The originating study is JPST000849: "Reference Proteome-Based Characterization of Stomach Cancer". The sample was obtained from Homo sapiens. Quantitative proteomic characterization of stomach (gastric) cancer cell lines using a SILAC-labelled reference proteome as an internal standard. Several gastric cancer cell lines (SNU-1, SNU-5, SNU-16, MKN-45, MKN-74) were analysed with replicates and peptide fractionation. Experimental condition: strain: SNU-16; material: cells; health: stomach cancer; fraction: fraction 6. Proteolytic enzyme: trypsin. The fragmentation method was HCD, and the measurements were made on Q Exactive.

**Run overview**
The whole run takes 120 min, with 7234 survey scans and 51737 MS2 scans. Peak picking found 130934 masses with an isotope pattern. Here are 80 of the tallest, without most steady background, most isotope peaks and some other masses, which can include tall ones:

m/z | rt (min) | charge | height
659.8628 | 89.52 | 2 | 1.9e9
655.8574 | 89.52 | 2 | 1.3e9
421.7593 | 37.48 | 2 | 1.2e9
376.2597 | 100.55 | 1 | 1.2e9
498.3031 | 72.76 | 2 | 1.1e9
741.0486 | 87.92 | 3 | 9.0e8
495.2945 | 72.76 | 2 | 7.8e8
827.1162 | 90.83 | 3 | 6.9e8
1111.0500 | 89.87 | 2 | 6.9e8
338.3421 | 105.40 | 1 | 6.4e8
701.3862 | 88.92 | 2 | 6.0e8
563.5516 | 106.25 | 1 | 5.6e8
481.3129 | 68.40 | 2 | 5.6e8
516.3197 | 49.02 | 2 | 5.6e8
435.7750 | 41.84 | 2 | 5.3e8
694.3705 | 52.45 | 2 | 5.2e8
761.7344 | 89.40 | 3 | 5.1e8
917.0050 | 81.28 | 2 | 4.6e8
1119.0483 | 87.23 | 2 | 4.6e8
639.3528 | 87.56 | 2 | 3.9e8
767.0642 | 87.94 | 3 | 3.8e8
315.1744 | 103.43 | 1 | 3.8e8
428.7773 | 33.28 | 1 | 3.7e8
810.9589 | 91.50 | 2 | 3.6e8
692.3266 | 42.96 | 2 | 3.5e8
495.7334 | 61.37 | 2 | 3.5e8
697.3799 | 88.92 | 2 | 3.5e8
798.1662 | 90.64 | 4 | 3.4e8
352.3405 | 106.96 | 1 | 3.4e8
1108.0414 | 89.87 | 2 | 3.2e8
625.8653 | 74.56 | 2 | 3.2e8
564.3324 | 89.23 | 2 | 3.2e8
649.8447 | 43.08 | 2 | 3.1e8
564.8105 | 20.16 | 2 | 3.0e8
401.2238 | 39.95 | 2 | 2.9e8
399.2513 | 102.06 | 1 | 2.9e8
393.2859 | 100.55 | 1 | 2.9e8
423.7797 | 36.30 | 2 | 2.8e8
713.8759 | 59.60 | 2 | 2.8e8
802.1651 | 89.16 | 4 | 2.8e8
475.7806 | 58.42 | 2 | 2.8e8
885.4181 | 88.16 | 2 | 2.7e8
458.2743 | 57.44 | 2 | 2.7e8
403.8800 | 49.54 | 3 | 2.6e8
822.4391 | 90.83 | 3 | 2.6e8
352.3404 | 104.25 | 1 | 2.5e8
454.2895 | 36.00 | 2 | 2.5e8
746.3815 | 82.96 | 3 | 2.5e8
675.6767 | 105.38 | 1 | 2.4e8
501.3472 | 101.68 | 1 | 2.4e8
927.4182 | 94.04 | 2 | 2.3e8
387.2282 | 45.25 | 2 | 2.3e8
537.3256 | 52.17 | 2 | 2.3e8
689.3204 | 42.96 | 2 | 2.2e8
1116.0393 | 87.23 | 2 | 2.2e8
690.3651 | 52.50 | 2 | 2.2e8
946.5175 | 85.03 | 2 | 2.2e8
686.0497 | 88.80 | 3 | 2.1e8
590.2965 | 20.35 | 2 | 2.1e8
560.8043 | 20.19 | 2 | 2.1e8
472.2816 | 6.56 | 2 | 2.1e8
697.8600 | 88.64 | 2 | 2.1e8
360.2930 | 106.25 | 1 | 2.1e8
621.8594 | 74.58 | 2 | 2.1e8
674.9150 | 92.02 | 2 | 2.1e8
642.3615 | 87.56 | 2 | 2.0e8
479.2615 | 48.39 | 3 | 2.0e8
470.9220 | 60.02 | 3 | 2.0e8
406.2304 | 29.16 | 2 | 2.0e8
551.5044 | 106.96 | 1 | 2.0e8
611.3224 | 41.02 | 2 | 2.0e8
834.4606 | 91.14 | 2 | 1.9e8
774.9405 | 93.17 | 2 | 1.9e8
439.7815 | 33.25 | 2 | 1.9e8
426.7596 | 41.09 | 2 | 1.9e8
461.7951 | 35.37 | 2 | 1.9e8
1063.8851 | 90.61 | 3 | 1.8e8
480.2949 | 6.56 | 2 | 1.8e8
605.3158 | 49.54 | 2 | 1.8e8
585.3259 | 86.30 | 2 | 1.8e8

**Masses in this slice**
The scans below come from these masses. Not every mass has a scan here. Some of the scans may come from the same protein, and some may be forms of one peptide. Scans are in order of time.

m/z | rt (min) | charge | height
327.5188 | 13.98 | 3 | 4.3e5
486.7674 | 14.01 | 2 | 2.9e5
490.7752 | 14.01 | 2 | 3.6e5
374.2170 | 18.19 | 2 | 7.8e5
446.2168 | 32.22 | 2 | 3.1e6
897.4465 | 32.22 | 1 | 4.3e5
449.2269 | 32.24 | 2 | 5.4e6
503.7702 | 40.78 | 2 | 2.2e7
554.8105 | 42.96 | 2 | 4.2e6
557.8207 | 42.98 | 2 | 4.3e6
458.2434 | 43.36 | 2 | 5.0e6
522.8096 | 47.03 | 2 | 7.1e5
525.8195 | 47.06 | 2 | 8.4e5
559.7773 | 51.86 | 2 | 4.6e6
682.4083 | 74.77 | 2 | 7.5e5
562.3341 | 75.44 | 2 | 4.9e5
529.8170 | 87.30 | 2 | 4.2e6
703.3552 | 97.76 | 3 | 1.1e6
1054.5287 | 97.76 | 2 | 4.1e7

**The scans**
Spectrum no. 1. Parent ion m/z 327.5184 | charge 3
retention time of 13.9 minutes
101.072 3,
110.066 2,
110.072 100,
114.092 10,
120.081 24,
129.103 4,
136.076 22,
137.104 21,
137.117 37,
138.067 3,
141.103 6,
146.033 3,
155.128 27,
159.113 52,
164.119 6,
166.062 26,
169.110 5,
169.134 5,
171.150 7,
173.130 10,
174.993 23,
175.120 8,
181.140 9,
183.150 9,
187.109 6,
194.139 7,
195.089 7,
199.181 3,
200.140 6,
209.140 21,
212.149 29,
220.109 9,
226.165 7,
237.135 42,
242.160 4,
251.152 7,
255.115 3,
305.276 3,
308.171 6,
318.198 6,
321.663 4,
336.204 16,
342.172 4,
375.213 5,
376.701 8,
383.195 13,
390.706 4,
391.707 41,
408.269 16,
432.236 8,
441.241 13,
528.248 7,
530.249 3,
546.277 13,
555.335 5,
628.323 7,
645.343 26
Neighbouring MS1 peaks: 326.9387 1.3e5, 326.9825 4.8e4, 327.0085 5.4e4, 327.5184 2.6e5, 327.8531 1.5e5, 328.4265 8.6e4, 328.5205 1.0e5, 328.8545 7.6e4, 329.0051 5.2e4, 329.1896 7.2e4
Peptide matches:
1. VVHVNGYGK[Label:13C(6)15N(2)] (0.99)
Annotated peaks: y1 (155.128), y2 (212.149), y3 (375.213), y4 (432.236), y5 (546.277), y6 (645.343), y7^2 (391.707), y8^2 (441.241), b3 (336.204), y1-H2O (137.117), y2-H2O (194.139), y6-NH3 (628.323), y7-NH3^2 (383.195), a2 (171.150), internal VH-CO (209.140), internal VH (237.135), Imm-H (110.072), Imm-Y (136.076)

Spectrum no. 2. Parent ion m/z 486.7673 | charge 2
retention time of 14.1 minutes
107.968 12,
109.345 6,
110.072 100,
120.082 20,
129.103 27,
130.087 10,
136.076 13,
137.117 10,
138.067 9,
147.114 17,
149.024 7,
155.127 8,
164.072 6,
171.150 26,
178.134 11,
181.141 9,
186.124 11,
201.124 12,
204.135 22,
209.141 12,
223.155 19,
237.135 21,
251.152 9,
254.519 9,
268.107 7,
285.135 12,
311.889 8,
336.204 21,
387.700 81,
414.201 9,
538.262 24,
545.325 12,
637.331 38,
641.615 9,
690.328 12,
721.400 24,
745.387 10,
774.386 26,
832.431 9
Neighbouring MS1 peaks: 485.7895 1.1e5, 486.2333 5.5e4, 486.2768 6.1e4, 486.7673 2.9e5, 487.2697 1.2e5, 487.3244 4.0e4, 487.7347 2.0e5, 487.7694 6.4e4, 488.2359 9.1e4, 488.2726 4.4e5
Against scan 1, the neutral mass is about 8.01 Da lighter. Shared peaks include scan 1's b3. Shifted by that mass, divided by the ion's charge: that scan's y1 to 147.114, y2 to 204.135, y5 to 538.262, y6 to 637.331, y7^2 to 387.700.
Peptide matches:
1. VVHVNGYGK (0.98)
Annotated peaks: y1 (147.114), y2 (204.135), y5 (538.262), y6 (637.331), y7 (774.386), y7^2 (387.700), b3 (336.204), y1-H2O (129.103), y1-NH3 (130.087), y2-H2O (186.124), a2 (171.150), internal VH-CO (209.141), internal VH (237.135), Imm-H (110.072), Imm-Y (136.076)

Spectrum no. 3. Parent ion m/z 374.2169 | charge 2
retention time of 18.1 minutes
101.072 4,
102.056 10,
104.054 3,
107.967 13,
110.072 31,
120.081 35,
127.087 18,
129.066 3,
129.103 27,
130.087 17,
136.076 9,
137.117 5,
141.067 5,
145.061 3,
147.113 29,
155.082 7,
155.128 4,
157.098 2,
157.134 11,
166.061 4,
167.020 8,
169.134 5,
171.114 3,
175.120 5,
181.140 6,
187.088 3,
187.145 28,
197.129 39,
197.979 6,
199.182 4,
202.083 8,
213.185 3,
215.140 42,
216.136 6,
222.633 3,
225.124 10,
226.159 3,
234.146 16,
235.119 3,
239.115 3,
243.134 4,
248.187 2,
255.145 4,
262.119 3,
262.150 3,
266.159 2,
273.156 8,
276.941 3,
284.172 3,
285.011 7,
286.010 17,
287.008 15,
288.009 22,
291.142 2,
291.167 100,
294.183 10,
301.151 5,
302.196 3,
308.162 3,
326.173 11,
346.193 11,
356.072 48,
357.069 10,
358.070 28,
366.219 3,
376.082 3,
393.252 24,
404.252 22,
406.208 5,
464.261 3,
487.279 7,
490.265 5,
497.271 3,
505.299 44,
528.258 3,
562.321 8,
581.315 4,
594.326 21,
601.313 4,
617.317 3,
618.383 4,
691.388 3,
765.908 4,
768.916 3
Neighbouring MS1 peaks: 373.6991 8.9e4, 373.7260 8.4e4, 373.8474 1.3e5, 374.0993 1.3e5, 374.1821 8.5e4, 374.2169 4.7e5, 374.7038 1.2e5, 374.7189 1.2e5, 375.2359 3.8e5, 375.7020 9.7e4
Peptide matches:
1. ELTIGSK (0.65)
2. ELTLGSK (0.30)
Mass alone cannot separate the I and L versions.
Annotated peaks (best match): y1 (147.113), y2 (234.146), y3 (291.167), y4 (404.252), y5 (505.299), y6 (618.383), b2 (243.134), y1-H2O (129.103), y1-NH3 (130.087), y2-H2O (216.136), y3-H2O (273.156), b2-H2O (225.124), b3-H2O (326.173), a1 (102.056), a2 (215.140)

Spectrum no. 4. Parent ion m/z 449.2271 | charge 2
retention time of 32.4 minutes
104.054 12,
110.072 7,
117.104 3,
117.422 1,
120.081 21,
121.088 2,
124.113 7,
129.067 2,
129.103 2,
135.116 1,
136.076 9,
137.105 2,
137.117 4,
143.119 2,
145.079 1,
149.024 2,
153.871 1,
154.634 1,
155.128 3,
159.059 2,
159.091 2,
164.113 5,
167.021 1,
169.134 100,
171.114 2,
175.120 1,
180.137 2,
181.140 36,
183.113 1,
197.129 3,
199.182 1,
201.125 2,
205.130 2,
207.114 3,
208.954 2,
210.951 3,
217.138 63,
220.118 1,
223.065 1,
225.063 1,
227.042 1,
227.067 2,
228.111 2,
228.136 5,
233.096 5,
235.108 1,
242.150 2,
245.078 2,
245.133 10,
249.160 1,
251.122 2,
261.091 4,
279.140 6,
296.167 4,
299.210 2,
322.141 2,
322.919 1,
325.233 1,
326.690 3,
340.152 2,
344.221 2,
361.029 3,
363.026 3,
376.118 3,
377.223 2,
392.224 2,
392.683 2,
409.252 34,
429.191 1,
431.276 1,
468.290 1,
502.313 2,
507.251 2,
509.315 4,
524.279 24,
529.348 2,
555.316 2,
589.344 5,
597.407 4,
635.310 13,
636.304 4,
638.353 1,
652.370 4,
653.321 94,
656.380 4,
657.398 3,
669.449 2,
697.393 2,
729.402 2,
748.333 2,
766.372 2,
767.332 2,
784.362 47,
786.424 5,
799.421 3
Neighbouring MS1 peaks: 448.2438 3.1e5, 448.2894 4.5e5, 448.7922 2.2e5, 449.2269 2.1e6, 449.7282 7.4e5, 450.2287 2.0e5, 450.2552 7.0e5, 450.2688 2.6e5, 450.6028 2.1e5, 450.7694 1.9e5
Peptide matches:
1. LMEDLDR[Label:13C(6)] (0.99)
Annotated peaks: y1 (181.140), y2 (296.167), y3 (409.252), y4 (524.279), y5 (653.321), y6 (784.362), y6^2 (392.683), b2 (245.133), y1-NH3 (164.113), y2-NH3 (279.140), y3-NH3 (392.224), y4-NH3 (507.251), y5-H2O (635.310), y6-NH3 (767.332), a2 (217.138), internal ED-H2O (227.067), internal ME-CO (233.096), internal ED (245.078), internal ME (261.091), internal MED (376.118), Imm-M (104.054)

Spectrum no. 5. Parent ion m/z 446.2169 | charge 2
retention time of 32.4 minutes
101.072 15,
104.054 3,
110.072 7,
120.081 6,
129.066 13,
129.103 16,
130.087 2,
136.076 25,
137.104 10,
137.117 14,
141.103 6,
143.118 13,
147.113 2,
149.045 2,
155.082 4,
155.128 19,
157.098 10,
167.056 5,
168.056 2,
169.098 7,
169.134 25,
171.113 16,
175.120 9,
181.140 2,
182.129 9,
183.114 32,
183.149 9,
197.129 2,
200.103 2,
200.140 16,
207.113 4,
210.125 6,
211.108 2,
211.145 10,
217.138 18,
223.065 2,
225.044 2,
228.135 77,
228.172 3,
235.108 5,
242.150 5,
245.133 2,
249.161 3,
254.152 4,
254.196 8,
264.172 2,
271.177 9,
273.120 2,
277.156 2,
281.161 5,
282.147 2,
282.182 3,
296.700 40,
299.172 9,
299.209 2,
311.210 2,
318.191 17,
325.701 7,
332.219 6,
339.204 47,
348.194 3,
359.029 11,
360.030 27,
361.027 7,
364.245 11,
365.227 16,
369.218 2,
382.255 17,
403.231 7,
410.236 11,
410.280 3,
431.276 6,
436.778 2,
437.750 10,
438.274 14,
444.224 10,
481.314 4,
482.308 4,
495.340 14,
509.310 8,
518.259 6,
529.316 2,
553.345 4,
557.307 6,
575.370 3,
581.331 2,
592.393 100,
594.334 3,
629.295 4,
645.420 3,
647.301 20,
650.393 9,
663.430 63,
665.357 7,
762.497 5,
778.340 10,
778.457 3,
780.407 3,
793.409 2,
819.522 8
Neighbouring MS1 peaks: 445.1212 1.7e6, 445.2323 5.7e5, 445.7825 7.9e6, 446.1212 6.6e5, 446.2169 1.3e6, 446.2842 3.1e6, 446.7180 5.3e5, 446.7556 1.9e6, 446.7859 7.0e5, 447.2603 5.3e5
Against scan 4, this peptide measures about 6.02 Da lighter. The peaks in common include that scan's b2. Shifted by that mass: that scan's y1 to 175.120, y3 to 403.231, y4 to 518.259, y5 to 647.301, y6 to 778.340.
Peptide matches:
1. LMEDLDR (0.90)
Annotated peaks: y1 (175.120), y3 (403.231), y4 (518.259), y5 (647.301), y6 (778.340), b2 (245.133), y2-NH3 (273.120), y5-H2O (629.295), a2 (217.138), Imm-M (104.054)

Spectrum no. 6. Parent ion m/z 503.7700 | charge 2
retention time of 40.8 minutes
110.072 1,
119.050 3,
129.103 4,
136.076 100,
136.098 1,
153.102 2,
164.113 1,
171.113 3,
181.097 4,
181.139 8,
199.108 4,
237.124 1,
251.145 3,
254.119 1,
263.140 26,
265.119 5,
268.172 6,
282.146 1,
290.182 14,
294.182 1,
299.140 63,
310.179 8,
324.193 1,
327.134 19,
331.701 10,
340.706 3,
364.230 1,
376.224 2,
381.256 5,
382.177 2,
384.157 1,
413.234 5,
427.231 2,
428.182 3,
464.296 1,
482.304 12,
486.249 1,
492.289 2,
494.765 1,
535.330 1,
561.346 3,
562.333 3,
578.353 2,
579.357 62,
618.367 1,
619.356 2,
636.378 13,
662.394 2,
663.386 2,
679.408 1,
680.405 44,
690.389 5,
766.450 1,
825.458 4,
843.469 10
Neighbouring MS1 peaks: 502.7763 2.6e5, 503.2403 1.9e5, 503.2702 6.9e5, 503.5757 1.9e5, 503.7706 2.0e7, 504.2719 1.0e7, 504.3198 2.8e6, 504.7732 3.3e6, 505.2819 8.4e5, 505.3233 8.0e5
Peptide matches:
1. YYTPTISR[Label:13C(6)] (0.99)
Annotated peaks: y1 (181.139), y2 (268.172), y3 (381.256), y4 (482.304), y5 (579.357), y5^2 (290.182), y6 (680.405), y6^2 (340.706), y7 (843.469), b2 (327.134), b3 (428.182), y1-NH3 (164.113), y2-NH3 (251.145), y3-NH3 (364.230), y4-H2O (464.296), y5-H2O (561.346), y5-NH3 (562.333), y6-H2O (662.394), y6-H2O^2 (331.701), y7-H2O (825.458), y7-H2O^2 (413.234), a2 (299.140), parent-H2O^2 (494.765), internal TP-CO (171.113), internal TP-H2O (181.097), internal TP (199.108), internal YT-CO (237.124), internal YT (265.119), Imm-Y (136.076)

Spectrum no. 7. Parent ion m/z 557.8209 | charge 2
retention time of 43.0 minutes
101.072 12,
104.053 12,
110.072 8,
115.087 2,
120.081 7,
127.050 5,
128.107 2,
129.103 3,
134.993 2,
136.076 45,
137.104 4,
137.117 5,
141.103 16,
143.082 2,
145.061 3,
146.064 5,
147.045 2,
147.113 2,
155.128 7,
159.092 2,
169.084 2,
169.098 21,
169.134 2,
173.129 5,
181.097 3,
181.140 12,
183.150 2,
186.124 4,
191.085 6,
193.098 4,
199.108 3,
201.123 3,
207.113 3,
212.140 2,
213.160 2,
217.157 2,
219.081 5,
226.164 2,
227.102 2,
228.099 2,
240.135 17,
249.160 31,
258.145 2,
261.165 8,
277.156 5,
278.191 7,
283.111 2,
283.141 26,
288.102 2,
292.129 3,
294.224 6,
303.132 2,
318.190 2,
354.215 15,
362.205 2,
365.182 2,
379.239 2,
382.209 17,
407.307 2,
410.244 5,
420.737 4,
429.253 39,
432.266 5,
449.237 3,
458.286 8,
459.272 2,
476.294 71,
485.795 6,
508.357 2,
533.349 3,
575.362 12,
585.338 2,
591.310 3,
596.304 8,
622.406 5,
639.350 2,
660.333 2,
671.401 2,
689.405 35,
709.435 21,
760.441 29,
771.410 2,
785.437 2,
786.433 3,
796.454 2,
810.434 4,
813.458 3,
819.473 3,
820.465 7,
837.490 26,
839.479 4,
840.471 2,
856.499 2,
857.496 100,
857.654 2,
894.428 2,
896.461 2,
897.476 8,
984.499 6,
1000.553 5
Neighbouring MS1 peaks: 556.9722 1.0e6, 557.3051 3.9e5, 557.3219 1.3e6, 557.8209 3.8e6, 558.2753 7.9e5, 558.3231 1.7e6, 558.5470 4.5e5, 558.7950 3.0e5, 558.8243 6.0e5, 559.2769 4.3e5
Peptide matches:
1. GSLPANVPTPR[Label:13C(6)] (0.99)
Annotated peaks: y1 (181.140), y2 (278.191), y3 (379.239), y4 (476.294), y5 (575.362), y6 (689.405), y7 (760.441), y8 (857.496), y8^2 (429.253), y9^2 (485.795), b2 (145.061), b3 (258.145), b7 (639.350), y2-NH3 (261.165), y4-H2O (458.286), y4-NH3 (459.272), y6-H2O (671.401), y8-H2O (839.479), y8-NH3 (840.471), y8-NH3^2 (420.737), b2-H2O (127.050), b3-H2O (240.135), internal PA-CO (141.103), internal PA (169.098), internal SL-CO (173.129), internal PT-H2O (181.097), internal PT (199.108), internal SL (201.123), internal PAN (283.141), internal PANV (382.209)

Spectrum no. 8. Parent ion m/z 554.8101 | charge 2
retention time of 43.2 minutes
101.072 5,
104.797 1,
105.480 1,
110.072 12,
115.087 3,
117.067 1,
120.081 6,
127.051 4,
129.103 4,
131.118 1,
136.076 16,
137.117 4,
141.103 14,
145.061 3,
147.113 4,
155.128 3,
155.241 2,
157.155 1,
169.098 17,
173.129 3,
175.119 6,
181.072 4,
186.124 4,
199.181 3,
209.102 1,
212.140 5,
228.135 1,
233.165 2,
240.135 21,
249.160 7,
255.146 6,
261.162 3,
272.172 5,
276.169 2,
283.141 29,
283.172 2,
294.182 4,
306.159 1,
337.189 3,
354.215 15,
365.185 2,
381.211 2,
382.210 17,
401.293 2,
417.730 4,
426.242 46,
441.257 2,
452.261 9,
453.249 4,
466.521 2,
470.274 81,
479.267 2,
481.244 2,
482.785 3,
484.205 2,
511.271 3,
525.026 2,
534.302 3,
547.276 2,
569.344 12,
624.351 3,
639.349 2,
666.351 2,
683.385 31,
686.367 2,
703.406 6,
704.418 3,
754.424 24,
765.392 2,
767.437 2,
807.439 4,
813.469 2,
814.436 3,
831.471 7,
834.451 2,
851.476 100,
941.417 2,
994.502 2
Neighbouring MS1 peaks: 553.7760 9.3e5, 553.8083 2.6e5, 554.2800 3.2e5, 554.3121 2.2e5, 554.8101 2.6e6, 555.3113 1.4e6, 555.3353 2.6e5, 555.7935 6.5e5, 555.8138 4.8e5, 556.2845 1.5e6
Compared with scan 7, the neutral mass is about 6.02 Da lighter. The peaks in common include scan 7's b2 and b7. Moved by the same mass: that scan's y1 to 175.119, y2 to 272.172, y4 to 470.274, y5 to 569.344, y6 to 683.385.
Peptide matches:
1. GSLPANVPTPR (0.99)
Annotated peaks: y1 (175.119), y2 (272.172), y4 (470.274), y5 (569.344), y6 (683.385), y7 (754.424), y8 (851.476), y9^2 (482.785), b2 (145.061), b7 (639.349), y2-NH3 (255.146), y4-H2O (452.261), y4-NH3 (453.249), y5-H2O^2 (276.169), y8-NH3 (834.451), y8-NH3^2 (417.730), b2-H2O (127.051), b3-H2O (240.135), b4-H2O (337.189), a2 (117.067), internal PA-CO (141.103), internal PA (169.098), internal PAN (283.141), internal PANV (382.210)

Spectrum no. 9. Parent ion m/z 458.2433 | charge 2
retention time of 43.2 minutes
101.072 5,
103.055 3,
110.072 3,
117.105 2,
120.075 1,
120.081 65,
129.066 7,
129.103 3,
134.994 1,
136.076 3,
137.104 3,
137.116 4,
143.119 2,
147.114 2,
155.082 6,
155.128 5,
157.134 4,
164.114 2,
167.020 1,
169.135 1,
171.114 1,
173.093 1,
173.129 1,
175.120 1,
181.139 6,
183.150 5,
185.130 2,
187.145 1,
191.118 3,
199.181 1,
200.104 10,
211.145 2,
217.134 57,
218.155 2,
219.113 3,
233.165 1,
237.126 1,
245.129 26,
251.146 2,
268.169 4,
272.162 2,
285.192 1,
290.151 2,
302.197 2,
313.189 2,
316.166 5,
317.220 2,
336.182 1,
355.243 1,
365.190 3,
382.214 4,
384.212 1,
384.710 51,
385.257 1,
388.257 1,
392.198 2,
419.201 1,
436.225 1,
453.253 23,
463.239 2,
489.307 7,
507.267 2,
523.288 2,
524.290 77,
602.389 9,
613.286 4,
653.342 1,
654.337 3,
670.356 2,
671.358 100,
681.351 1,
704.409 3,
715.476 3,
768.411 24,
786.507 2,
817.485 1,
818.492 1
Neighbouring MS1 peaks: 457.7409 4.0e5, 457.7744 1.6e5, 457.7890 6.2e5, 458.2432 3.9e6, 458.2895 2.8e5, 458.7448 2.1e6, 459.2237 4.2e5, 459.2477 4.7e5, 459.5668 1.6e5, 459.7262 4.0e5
Peptide matches:
1. FPFAANSR[Label:13C(6)] (0.99)
Annotated peaks: y1 (181.139), y2 (268.169), y3 (382.214), y4 (453.253), y5 (524.290), y6 (671.358), y6^2 (336.182), y7 (768.411), y7^2 (384.710), b2 (245.129), b3 (392.198), b4 (463.239), y1-NH3 (164.114), y2-NH3 (251.146), y3-NH3 (365.190), y4-NH3 (436.225), y5-NH3 (507.267), y6-H2O (653.342), y6-NH3 (654.337), a2 (217.134), internal FA-CO (191.118), internal FA (219.113), internal FAA (290.151), internal PFA (316.166), Imm-F (120.081)

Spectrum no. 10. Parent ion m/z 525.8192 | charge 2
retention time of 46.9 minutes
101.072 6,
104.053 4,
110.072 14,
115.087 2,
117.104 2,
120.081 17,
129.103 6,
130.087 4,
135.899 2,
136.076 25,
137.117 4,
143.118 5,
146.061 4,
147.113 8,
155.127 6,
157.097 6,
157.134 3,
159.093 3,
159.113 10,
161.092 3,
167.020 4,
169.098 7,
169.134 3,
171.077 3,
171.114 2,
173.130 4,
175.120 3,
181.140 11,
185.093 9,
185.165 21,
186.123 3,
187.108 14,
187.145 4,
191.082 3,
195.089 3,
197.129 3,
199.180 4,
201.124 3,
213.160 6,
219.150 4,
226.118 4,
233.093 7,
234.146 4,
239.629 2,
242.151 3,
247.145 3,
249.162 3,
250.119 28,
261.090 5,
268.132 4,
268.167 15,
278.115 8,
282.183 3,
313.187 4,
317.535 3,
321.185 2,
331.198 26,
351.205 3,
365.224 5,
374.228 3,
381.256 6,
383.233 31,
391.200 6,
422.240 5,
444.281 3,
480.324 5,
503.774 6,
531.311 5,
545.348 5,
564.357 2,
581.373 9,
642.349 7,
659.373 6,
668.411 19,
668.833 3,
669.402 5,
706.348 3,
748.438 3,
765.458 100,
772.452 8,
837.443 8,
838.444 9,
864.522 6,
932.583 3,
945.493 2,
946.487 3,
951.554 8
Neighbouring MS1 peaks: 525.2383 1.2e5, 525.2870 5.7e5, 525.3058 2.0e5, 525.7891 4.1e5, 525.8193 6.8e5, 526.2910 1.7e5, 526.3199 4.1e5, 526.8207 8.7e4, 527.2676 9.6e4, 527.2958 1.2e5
Peptide matches:
1. VSVPSTVISR[Label:13C(6)] (0.99)
Annotated peaks: y1 (181.140), y2 (268.167), y3 (381.256), y4 (480.324), y5 (581.373), y6 (668.411), y7 (765.458), y8 (864.522), y9 (951.554), b2 (187.108), b4 (383.233), y5-H2O^2 (282.183), y7-NH3 (748.438), y7-H2O^2 (374.228), b2-H2O (169.098), b4-H2O (365.224), a2 (159.113)

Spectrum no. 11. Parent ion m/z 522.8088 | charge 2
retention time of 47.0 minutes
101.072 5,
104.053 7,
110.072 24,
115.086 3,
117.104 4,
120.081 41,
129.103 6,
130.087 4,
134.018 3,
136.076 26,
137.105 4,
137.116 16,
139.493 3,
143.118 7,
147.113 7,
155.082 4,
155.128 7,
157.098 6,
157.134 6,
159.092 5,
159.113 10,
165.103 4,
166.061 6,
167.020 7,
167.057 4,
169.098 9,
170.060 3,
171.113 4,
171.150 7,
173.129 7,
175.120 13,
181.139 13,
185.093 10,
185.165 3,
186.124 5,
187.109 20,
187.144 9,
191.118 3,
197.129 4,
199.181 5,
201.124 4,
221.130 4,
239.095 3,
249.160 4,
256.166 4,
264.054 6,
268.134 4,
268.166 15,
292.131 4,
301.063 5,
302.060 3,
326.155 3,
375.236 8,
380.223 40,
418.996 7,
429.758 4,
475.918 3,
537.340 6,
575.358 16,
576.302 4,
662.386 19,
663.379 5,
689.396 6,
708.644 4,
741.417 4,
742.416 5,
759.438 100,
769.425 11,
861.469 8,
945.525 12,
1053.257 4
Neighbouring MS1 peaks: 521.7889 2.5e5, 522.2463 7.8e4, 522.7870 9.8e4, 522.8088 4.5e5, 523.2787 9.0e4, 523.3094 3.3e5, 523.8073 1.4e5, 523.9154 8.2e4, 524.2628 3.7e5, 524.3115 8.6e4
Compared with scan 10, the neutral mass is about 6.02 Da lighter. The peaks in common include scan 10's b2. Moved by the same mass: that scan's y1 to 175.120, y3 to 375.236, y5 to 575.358, y6 to 662.386, y7 to 759.438.
Peptide matches:
1. VSVPSTVISR (0.99)
Annotated peaks: y1 (175.120), y3 (375.236), y5 (575.358), y6 (662.386), y7 (759.438), y7^2 (380.223), y8^2 (429.758), b2 (187.109), y7-NH3 (742.416), b2-H2O (169.098), b3-H2O (268.166), a2 (159.113), internal PS-CO (157.098), internal TV-CO (173.129), internal PS (185.093), internal VP (197.129), internal TV (201.124)

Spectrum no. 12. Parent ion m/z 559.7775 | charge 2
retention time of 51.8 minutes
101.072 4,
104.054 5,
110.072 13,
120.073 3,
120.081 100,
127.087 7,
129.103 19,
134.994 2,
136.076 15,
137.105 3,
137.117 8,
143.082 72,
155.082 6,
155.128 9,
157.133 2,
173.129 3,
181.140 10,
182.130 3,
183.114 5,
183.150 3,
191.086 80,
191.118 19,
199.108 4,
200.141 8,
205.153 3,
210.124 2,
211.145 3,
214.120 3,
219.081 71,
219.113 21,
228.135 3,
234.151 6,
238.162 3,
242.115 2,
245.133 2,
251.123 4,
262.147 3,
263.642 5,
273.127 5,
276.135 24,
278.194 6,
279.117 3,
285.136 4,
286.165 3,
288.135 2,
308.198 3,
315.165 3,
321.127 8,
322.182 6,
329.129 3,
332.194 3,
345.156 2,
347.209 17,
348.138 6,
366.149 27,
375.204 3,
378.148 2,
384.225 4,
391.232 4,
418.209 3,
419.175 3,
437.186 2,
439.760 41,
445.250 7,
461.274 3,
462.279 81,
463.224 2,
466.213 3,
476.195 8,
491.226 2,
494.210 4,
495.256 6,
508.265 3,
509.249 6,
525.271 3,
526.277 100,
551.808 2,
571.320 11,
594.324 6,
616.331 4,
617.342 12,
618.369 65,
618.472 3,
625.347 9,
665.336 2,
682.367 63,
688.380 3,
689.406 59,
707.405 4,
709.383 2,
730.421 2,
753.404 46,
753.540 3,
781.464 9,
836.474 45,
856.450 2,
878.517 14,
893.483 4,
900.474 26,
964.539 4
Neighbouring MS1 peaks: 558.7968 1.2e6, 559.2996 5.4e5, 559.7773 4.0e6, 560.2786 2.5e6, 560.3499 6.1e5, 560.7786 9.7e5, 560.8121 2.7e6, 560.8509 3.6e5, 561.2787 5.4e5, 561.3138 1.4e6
Peptide matches:
1. SMFAGVPTM[Oxidation]R[Label:13C(6)] (0.99)
Annotated peaks: y1 (181.140), y4 (526.277), y5 (625.347), y6 (682.367), y7 (753.404), y8 (900.474), b2 (219.081), b3 (366.149), b4 (437.186), b5 (494.210), y4-CH4SO (462.279), y4-H2O (508.265), y4-NH3 (509.249), y6-CH4SO (618.369), y6-NH3 (665.336), y7-CH4SO (689.406), y8-CH4SO (836.474), b3-H2O (348.138), b4-H2O (419.175), b5-H2O (476.195), a2 (191.086), a5 (466.213), internal FA-CO (191.118), internal PT (199.108), internal FA (219.113), internal AGV (228.135), internal MF-CO (251.123), internal FAG (276.135), internal MF (279.117), internal FAGV (375.204), Imm-M (104.054), Imm-F (120.081)

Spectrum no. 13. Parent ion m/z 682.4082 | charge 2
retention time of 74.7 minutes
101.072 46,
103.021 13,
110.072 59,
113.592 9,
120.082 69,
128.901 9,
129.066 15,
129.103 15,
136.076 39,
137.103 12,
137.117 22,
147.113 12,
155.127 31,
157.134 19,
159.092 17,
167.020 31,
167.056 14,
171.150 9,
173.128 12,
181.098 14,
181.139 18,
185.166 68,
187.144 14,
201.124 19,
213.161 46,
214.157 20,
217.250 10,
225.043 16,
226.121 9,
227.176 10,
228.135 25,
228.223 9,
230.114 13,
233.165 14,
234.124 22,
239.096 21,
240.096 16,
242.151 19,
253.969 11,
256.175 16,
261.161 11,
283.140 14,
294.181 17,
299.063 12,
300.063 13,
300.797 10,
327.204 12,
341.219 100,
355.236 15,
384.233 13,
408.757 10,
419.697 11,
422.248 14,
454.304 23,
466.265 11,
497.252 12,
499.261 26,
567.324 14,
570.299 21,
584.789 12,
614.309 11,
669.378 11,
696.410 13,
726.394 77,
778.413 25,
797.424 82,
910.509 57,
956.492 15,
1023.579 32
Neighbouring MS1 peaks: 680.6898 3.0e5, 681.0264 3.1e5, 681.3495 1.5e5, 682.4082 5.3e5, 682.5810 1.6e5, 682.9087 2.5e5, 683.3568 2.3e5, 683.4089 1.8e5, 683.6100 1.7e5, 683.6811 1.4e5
Peptide matches:
1. IVQLLAGVADQTK[Label:13C(6)15N(2)] (0.99)
Annotated peaks: y1 (155.127), y2 (256.175), y3 (384.233), y4 (499.261), y5 (570.299), y7 (726.394), y8 (797.424), y9 (910.509), b2 (213.161), b3 (341.219), b4 (454.304), y1-H2O (137.117), y11-H2O^2 (567.324), a2 (185.166), internal AGV (228.135), internal LAG (242.151), internal QLL (355.236), Imm-Q (101.072)

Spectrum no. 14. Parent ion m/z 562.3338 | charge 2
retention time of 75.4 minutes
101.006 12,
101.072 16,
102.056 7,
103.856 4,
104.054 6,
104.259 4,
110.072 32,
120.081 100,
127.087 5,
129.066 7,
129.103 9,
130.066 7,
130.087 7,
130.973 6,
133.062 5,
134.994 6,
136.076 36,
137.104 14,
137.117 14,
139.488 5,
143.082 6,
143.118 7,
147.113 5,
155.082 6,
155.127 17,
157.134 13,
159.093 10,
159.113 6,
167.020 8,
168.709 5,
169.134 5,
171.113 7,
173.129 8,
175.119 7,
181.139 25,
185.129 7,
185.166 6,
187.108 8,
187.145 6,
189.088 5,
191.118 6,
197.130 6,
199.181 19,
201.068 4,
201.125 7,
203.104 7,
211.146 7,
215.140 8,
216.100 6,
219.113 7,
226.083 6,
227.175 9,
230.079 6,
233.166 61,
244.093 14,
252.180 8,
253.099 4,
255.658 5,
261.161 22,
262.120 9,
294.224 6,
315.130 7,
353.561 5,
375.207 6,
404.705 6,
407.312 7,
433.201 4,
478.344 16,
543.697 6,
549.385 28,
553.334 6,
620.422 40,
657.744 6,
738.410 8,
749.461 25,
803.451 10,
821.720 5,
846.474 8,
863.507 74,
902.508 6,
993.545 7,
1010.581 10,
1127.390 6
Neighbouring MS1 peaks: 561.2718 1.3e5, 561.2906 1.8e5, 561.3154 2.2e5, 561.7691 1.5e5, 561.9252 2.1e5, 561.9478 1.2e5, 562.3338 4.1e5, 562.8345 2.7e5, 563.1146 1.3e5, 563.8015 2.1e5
Peptide matches:
1. LFNEAAAIIR[Label:13C(6)] (0.99)
Annotated peaks: y1 (181.139), y2 (294.224), y3 (407.312), y4 (478.344), y5 (549.385), y6 (620.422), y7 (749.461), y8 (863.507), y9 (1010.581), b2 (261.161), b3 (375.207), y8-NH3 (846.474), y9-NH3 (993.545), a2 (233.166), parent-H2O^2 (553.334), internal AA (143.082), internal AI-CO (157.134), internal AI (185.129), internal II-CO (199.181), internal NE-CO (216.100), internal NE-H2O (226.083), internal II (227.175), internal NE (244.093), internal FN (262.120), internal NEA (315.130), Imm-E (102.056), Imm-F (120.081)

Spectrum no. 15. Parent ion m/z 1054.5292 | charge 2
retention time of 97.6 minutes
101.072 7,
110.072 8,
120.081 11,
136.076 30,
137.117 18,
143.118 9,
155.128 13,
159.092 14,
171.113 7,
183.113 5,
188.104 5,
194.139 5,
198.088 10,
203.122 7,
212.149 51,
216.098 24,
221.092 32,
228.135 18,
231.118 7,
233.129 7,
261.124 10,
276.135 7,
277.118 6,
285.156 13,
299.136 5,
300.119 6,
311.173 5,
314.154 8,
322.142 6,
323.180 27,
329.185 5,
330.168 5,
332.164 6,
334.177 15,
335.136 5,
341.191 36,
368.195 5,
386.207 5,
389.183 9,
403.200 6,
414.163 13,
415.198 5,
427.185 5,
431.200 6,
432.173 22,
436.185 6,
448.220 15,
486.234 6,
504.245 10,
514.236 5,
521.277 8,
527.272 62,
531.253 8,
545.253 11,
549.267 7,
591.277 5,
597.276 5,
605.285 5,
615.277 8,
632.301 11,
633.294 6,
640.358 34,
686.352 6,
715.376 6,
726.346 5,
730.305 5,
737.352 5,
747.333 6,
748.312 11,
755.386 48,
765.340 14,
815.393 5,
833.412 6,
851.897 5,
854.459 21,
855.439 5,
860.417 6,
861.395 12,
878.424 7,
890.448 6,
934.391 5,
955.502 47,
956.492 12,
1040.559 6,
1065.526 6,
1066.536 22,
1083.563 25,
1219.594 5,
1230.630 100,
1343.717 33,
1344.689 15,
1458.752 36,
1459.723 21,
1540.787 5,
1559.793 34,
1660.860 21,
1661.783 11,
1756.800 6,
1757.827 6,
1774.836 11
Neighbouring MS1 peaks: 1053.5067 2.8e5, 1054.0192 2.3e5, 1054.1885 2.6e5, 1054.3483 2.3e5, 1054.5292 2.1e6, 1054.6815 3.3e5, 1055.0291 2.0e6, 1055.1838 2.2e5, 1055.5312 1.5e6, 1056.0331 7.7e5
Peptide matches:
1. YGINTTDIFQTVDLWEGK[Label:13C(6)15N(2)] (0.99)
Annotated peaks: y1 (155.128), y2 (212.149), y3 (341.191), y4 (527.272), y5 (640.358), y6 (755.386), y7 (854.459), y8 (955.502), y9 (1083.563), y10 (1230.630), y11 (1343.717), y12 (1458.752), y13 (1559.793), b2 (221.092), b3 (334.177), b4 (448.220), b5 (549.267), b7 (765.340), b8 (878.424), y1-H2O (137.117), y2-H2O (194.139), y3-H2O (323.180), y9-NH3 (1066.536), b4-NH3 (431.200), b5-H2O (531.253), b6-H2O (632.301), b6-NH3 (633.294), b7-H2O (747.333), b7-NH3 (748.312), b8-H2O (860.417), b8-NH3 (861.395), a5 (521.277), a7 (737.352), internal GI-CO (143.118), internal GI (171.113), internal NT-CO (188.104), internal NT-H2O (198.088), internal NT (216.098), internal IN (228.135), internal FQ (276.135), internal GIN (285.156), internal INT-H2O (311.173), internal INT (329.185), internal TDI (330.168), internal GINT (386.207), internal DLW (415.198), internal NTTD (432.173), internal LWEG (486.234), internal DIFQ (504.245), Imm-Q (101.072), Imm-F (120.081), Imm-Y (136.076), Imm-W (159.092)

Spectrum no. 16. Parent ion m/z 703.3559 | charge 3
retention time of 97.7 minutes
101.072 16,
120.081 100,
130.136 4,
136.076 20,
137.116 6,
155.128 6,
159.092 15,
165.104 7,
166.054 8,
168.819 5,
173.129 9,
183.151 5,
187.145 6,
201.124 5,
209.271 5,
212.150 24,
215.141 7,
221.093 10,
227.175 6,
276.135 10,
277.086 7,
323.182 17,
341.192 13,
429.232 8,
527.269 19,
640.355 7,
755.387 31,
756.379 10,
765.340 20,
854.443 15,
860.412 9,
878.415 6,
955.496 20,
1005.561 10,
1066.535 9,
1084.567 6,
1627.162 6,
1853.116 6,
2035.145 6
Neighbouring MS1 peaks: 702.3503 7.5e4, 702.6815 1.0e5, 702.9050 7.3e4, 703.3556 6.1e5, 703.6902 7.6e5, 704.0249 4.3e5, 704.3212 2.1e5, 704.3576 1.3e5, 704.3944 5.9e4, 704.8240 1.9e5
The same neutral mass as scan 15, in a different charge state and at about the same time. Recurring here: that scan's y1, y2, y3, y4, y5, y6, y7 and y8.
Peptide matches:
1. YGINTTDIFQTVDLWEGK[Label:13C(6)15N(2)] (0.99)
Annotated peaks: y1 (155.128), y2 (212.150), y3 (341.192), y4 (527.269), y5 (640.355), y6 (755.387), y7 (854.443), y8 (955.496), b2 (221.093), b7 (765.340), b8 (878.415), y1-H2O (137.116), y3-H2O (323.182), y9-NH3 (1066.535), b8-H2O (860.412), internal TV-CO (173.129), internal TV (201.124), internal FQ (276.135), internal TVDL (429.232), Imm-Q (101.072), Imm-F (120.081), Imm-Y (136.076), Imm-W (159.092)

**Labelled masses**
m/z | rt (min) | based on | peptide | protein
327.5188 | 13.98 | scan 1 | VVHVNGYGK[Label:13C(6)15N(2)] | DLD
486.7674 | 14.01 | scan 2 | VVHVNGYGK | DLD
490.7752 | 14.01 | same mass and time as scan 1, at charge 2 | VVHVNGYGK[Label:13C(6)15N(2)] | DLD
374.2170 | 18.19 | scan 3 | ELTIGSK (I or L uncertain) | S100A6 (or a close relative)
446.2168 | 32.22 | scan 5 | LMEDLDR | S100A6
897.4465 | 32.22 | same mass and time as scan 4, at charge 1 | LMEDLDR[Label:13C(6)] | S100A6
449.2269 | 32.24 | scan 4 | LMEDLDR[Label:13C(6)] | S100A6
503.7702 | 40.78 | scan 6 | YYTPTISR[Label:13C(6)] | PSMB2
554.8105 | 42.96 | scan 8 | GSLPANVPTPR | CSTF2
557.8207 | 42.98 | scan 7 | GSLPANVPTPR[Label:13C(6)] | CSTF2
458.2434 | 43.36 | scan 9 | FPFAANSR[Label:13C(6)] | DLD
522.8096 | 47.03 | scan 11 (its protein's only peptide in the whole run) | VSVPSTVISR | ANKRD17 (rests on one peptide)
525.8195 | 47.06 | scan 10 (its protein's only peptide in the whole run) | VSVPSTVISR[Label:13C(6)] | ANKRD17 (rests on one peptide)
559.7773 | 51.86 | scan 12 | SMFAGVPTM[Oxidation]R[Label:13C(6)] | SURF4
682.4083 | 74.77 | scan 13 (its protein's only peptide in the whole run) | IVQLLAGVADQTK[Label:13C(6)15N(2)] | SLC25A12 (rests on one peptide)
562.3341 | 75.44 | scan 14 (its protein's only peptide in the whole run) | LFNEAAAIIR[Label:13C(6)] | C19orf12 (rests on one peptide)
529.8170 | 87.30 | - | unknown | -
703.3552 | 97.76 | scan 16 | YGINTTDIFQTVDLWEGK[Label:13C(6)15N(2)] | TAGLN2
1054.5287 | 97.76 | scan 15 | YGINTTDIFQTVDLWEGK[Label:13C(6)15N(2)] | TAGLN2

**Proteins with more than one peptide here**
- Scans 1, 2 and 9: 2 peptides of Dihydrolipoyl dehydrogenase, mitochondrial (DLD, P09622). These scans cover residues 147-155 and 421-428 of its 509 residues.
- Scans 3, 4 and 5: 2 peptides of Protein S100-A6 (S100A6, P06703). These scans cover residues 41-47 and 56-62 of its 90 residues. 1 of the peptides could also come from a close relative.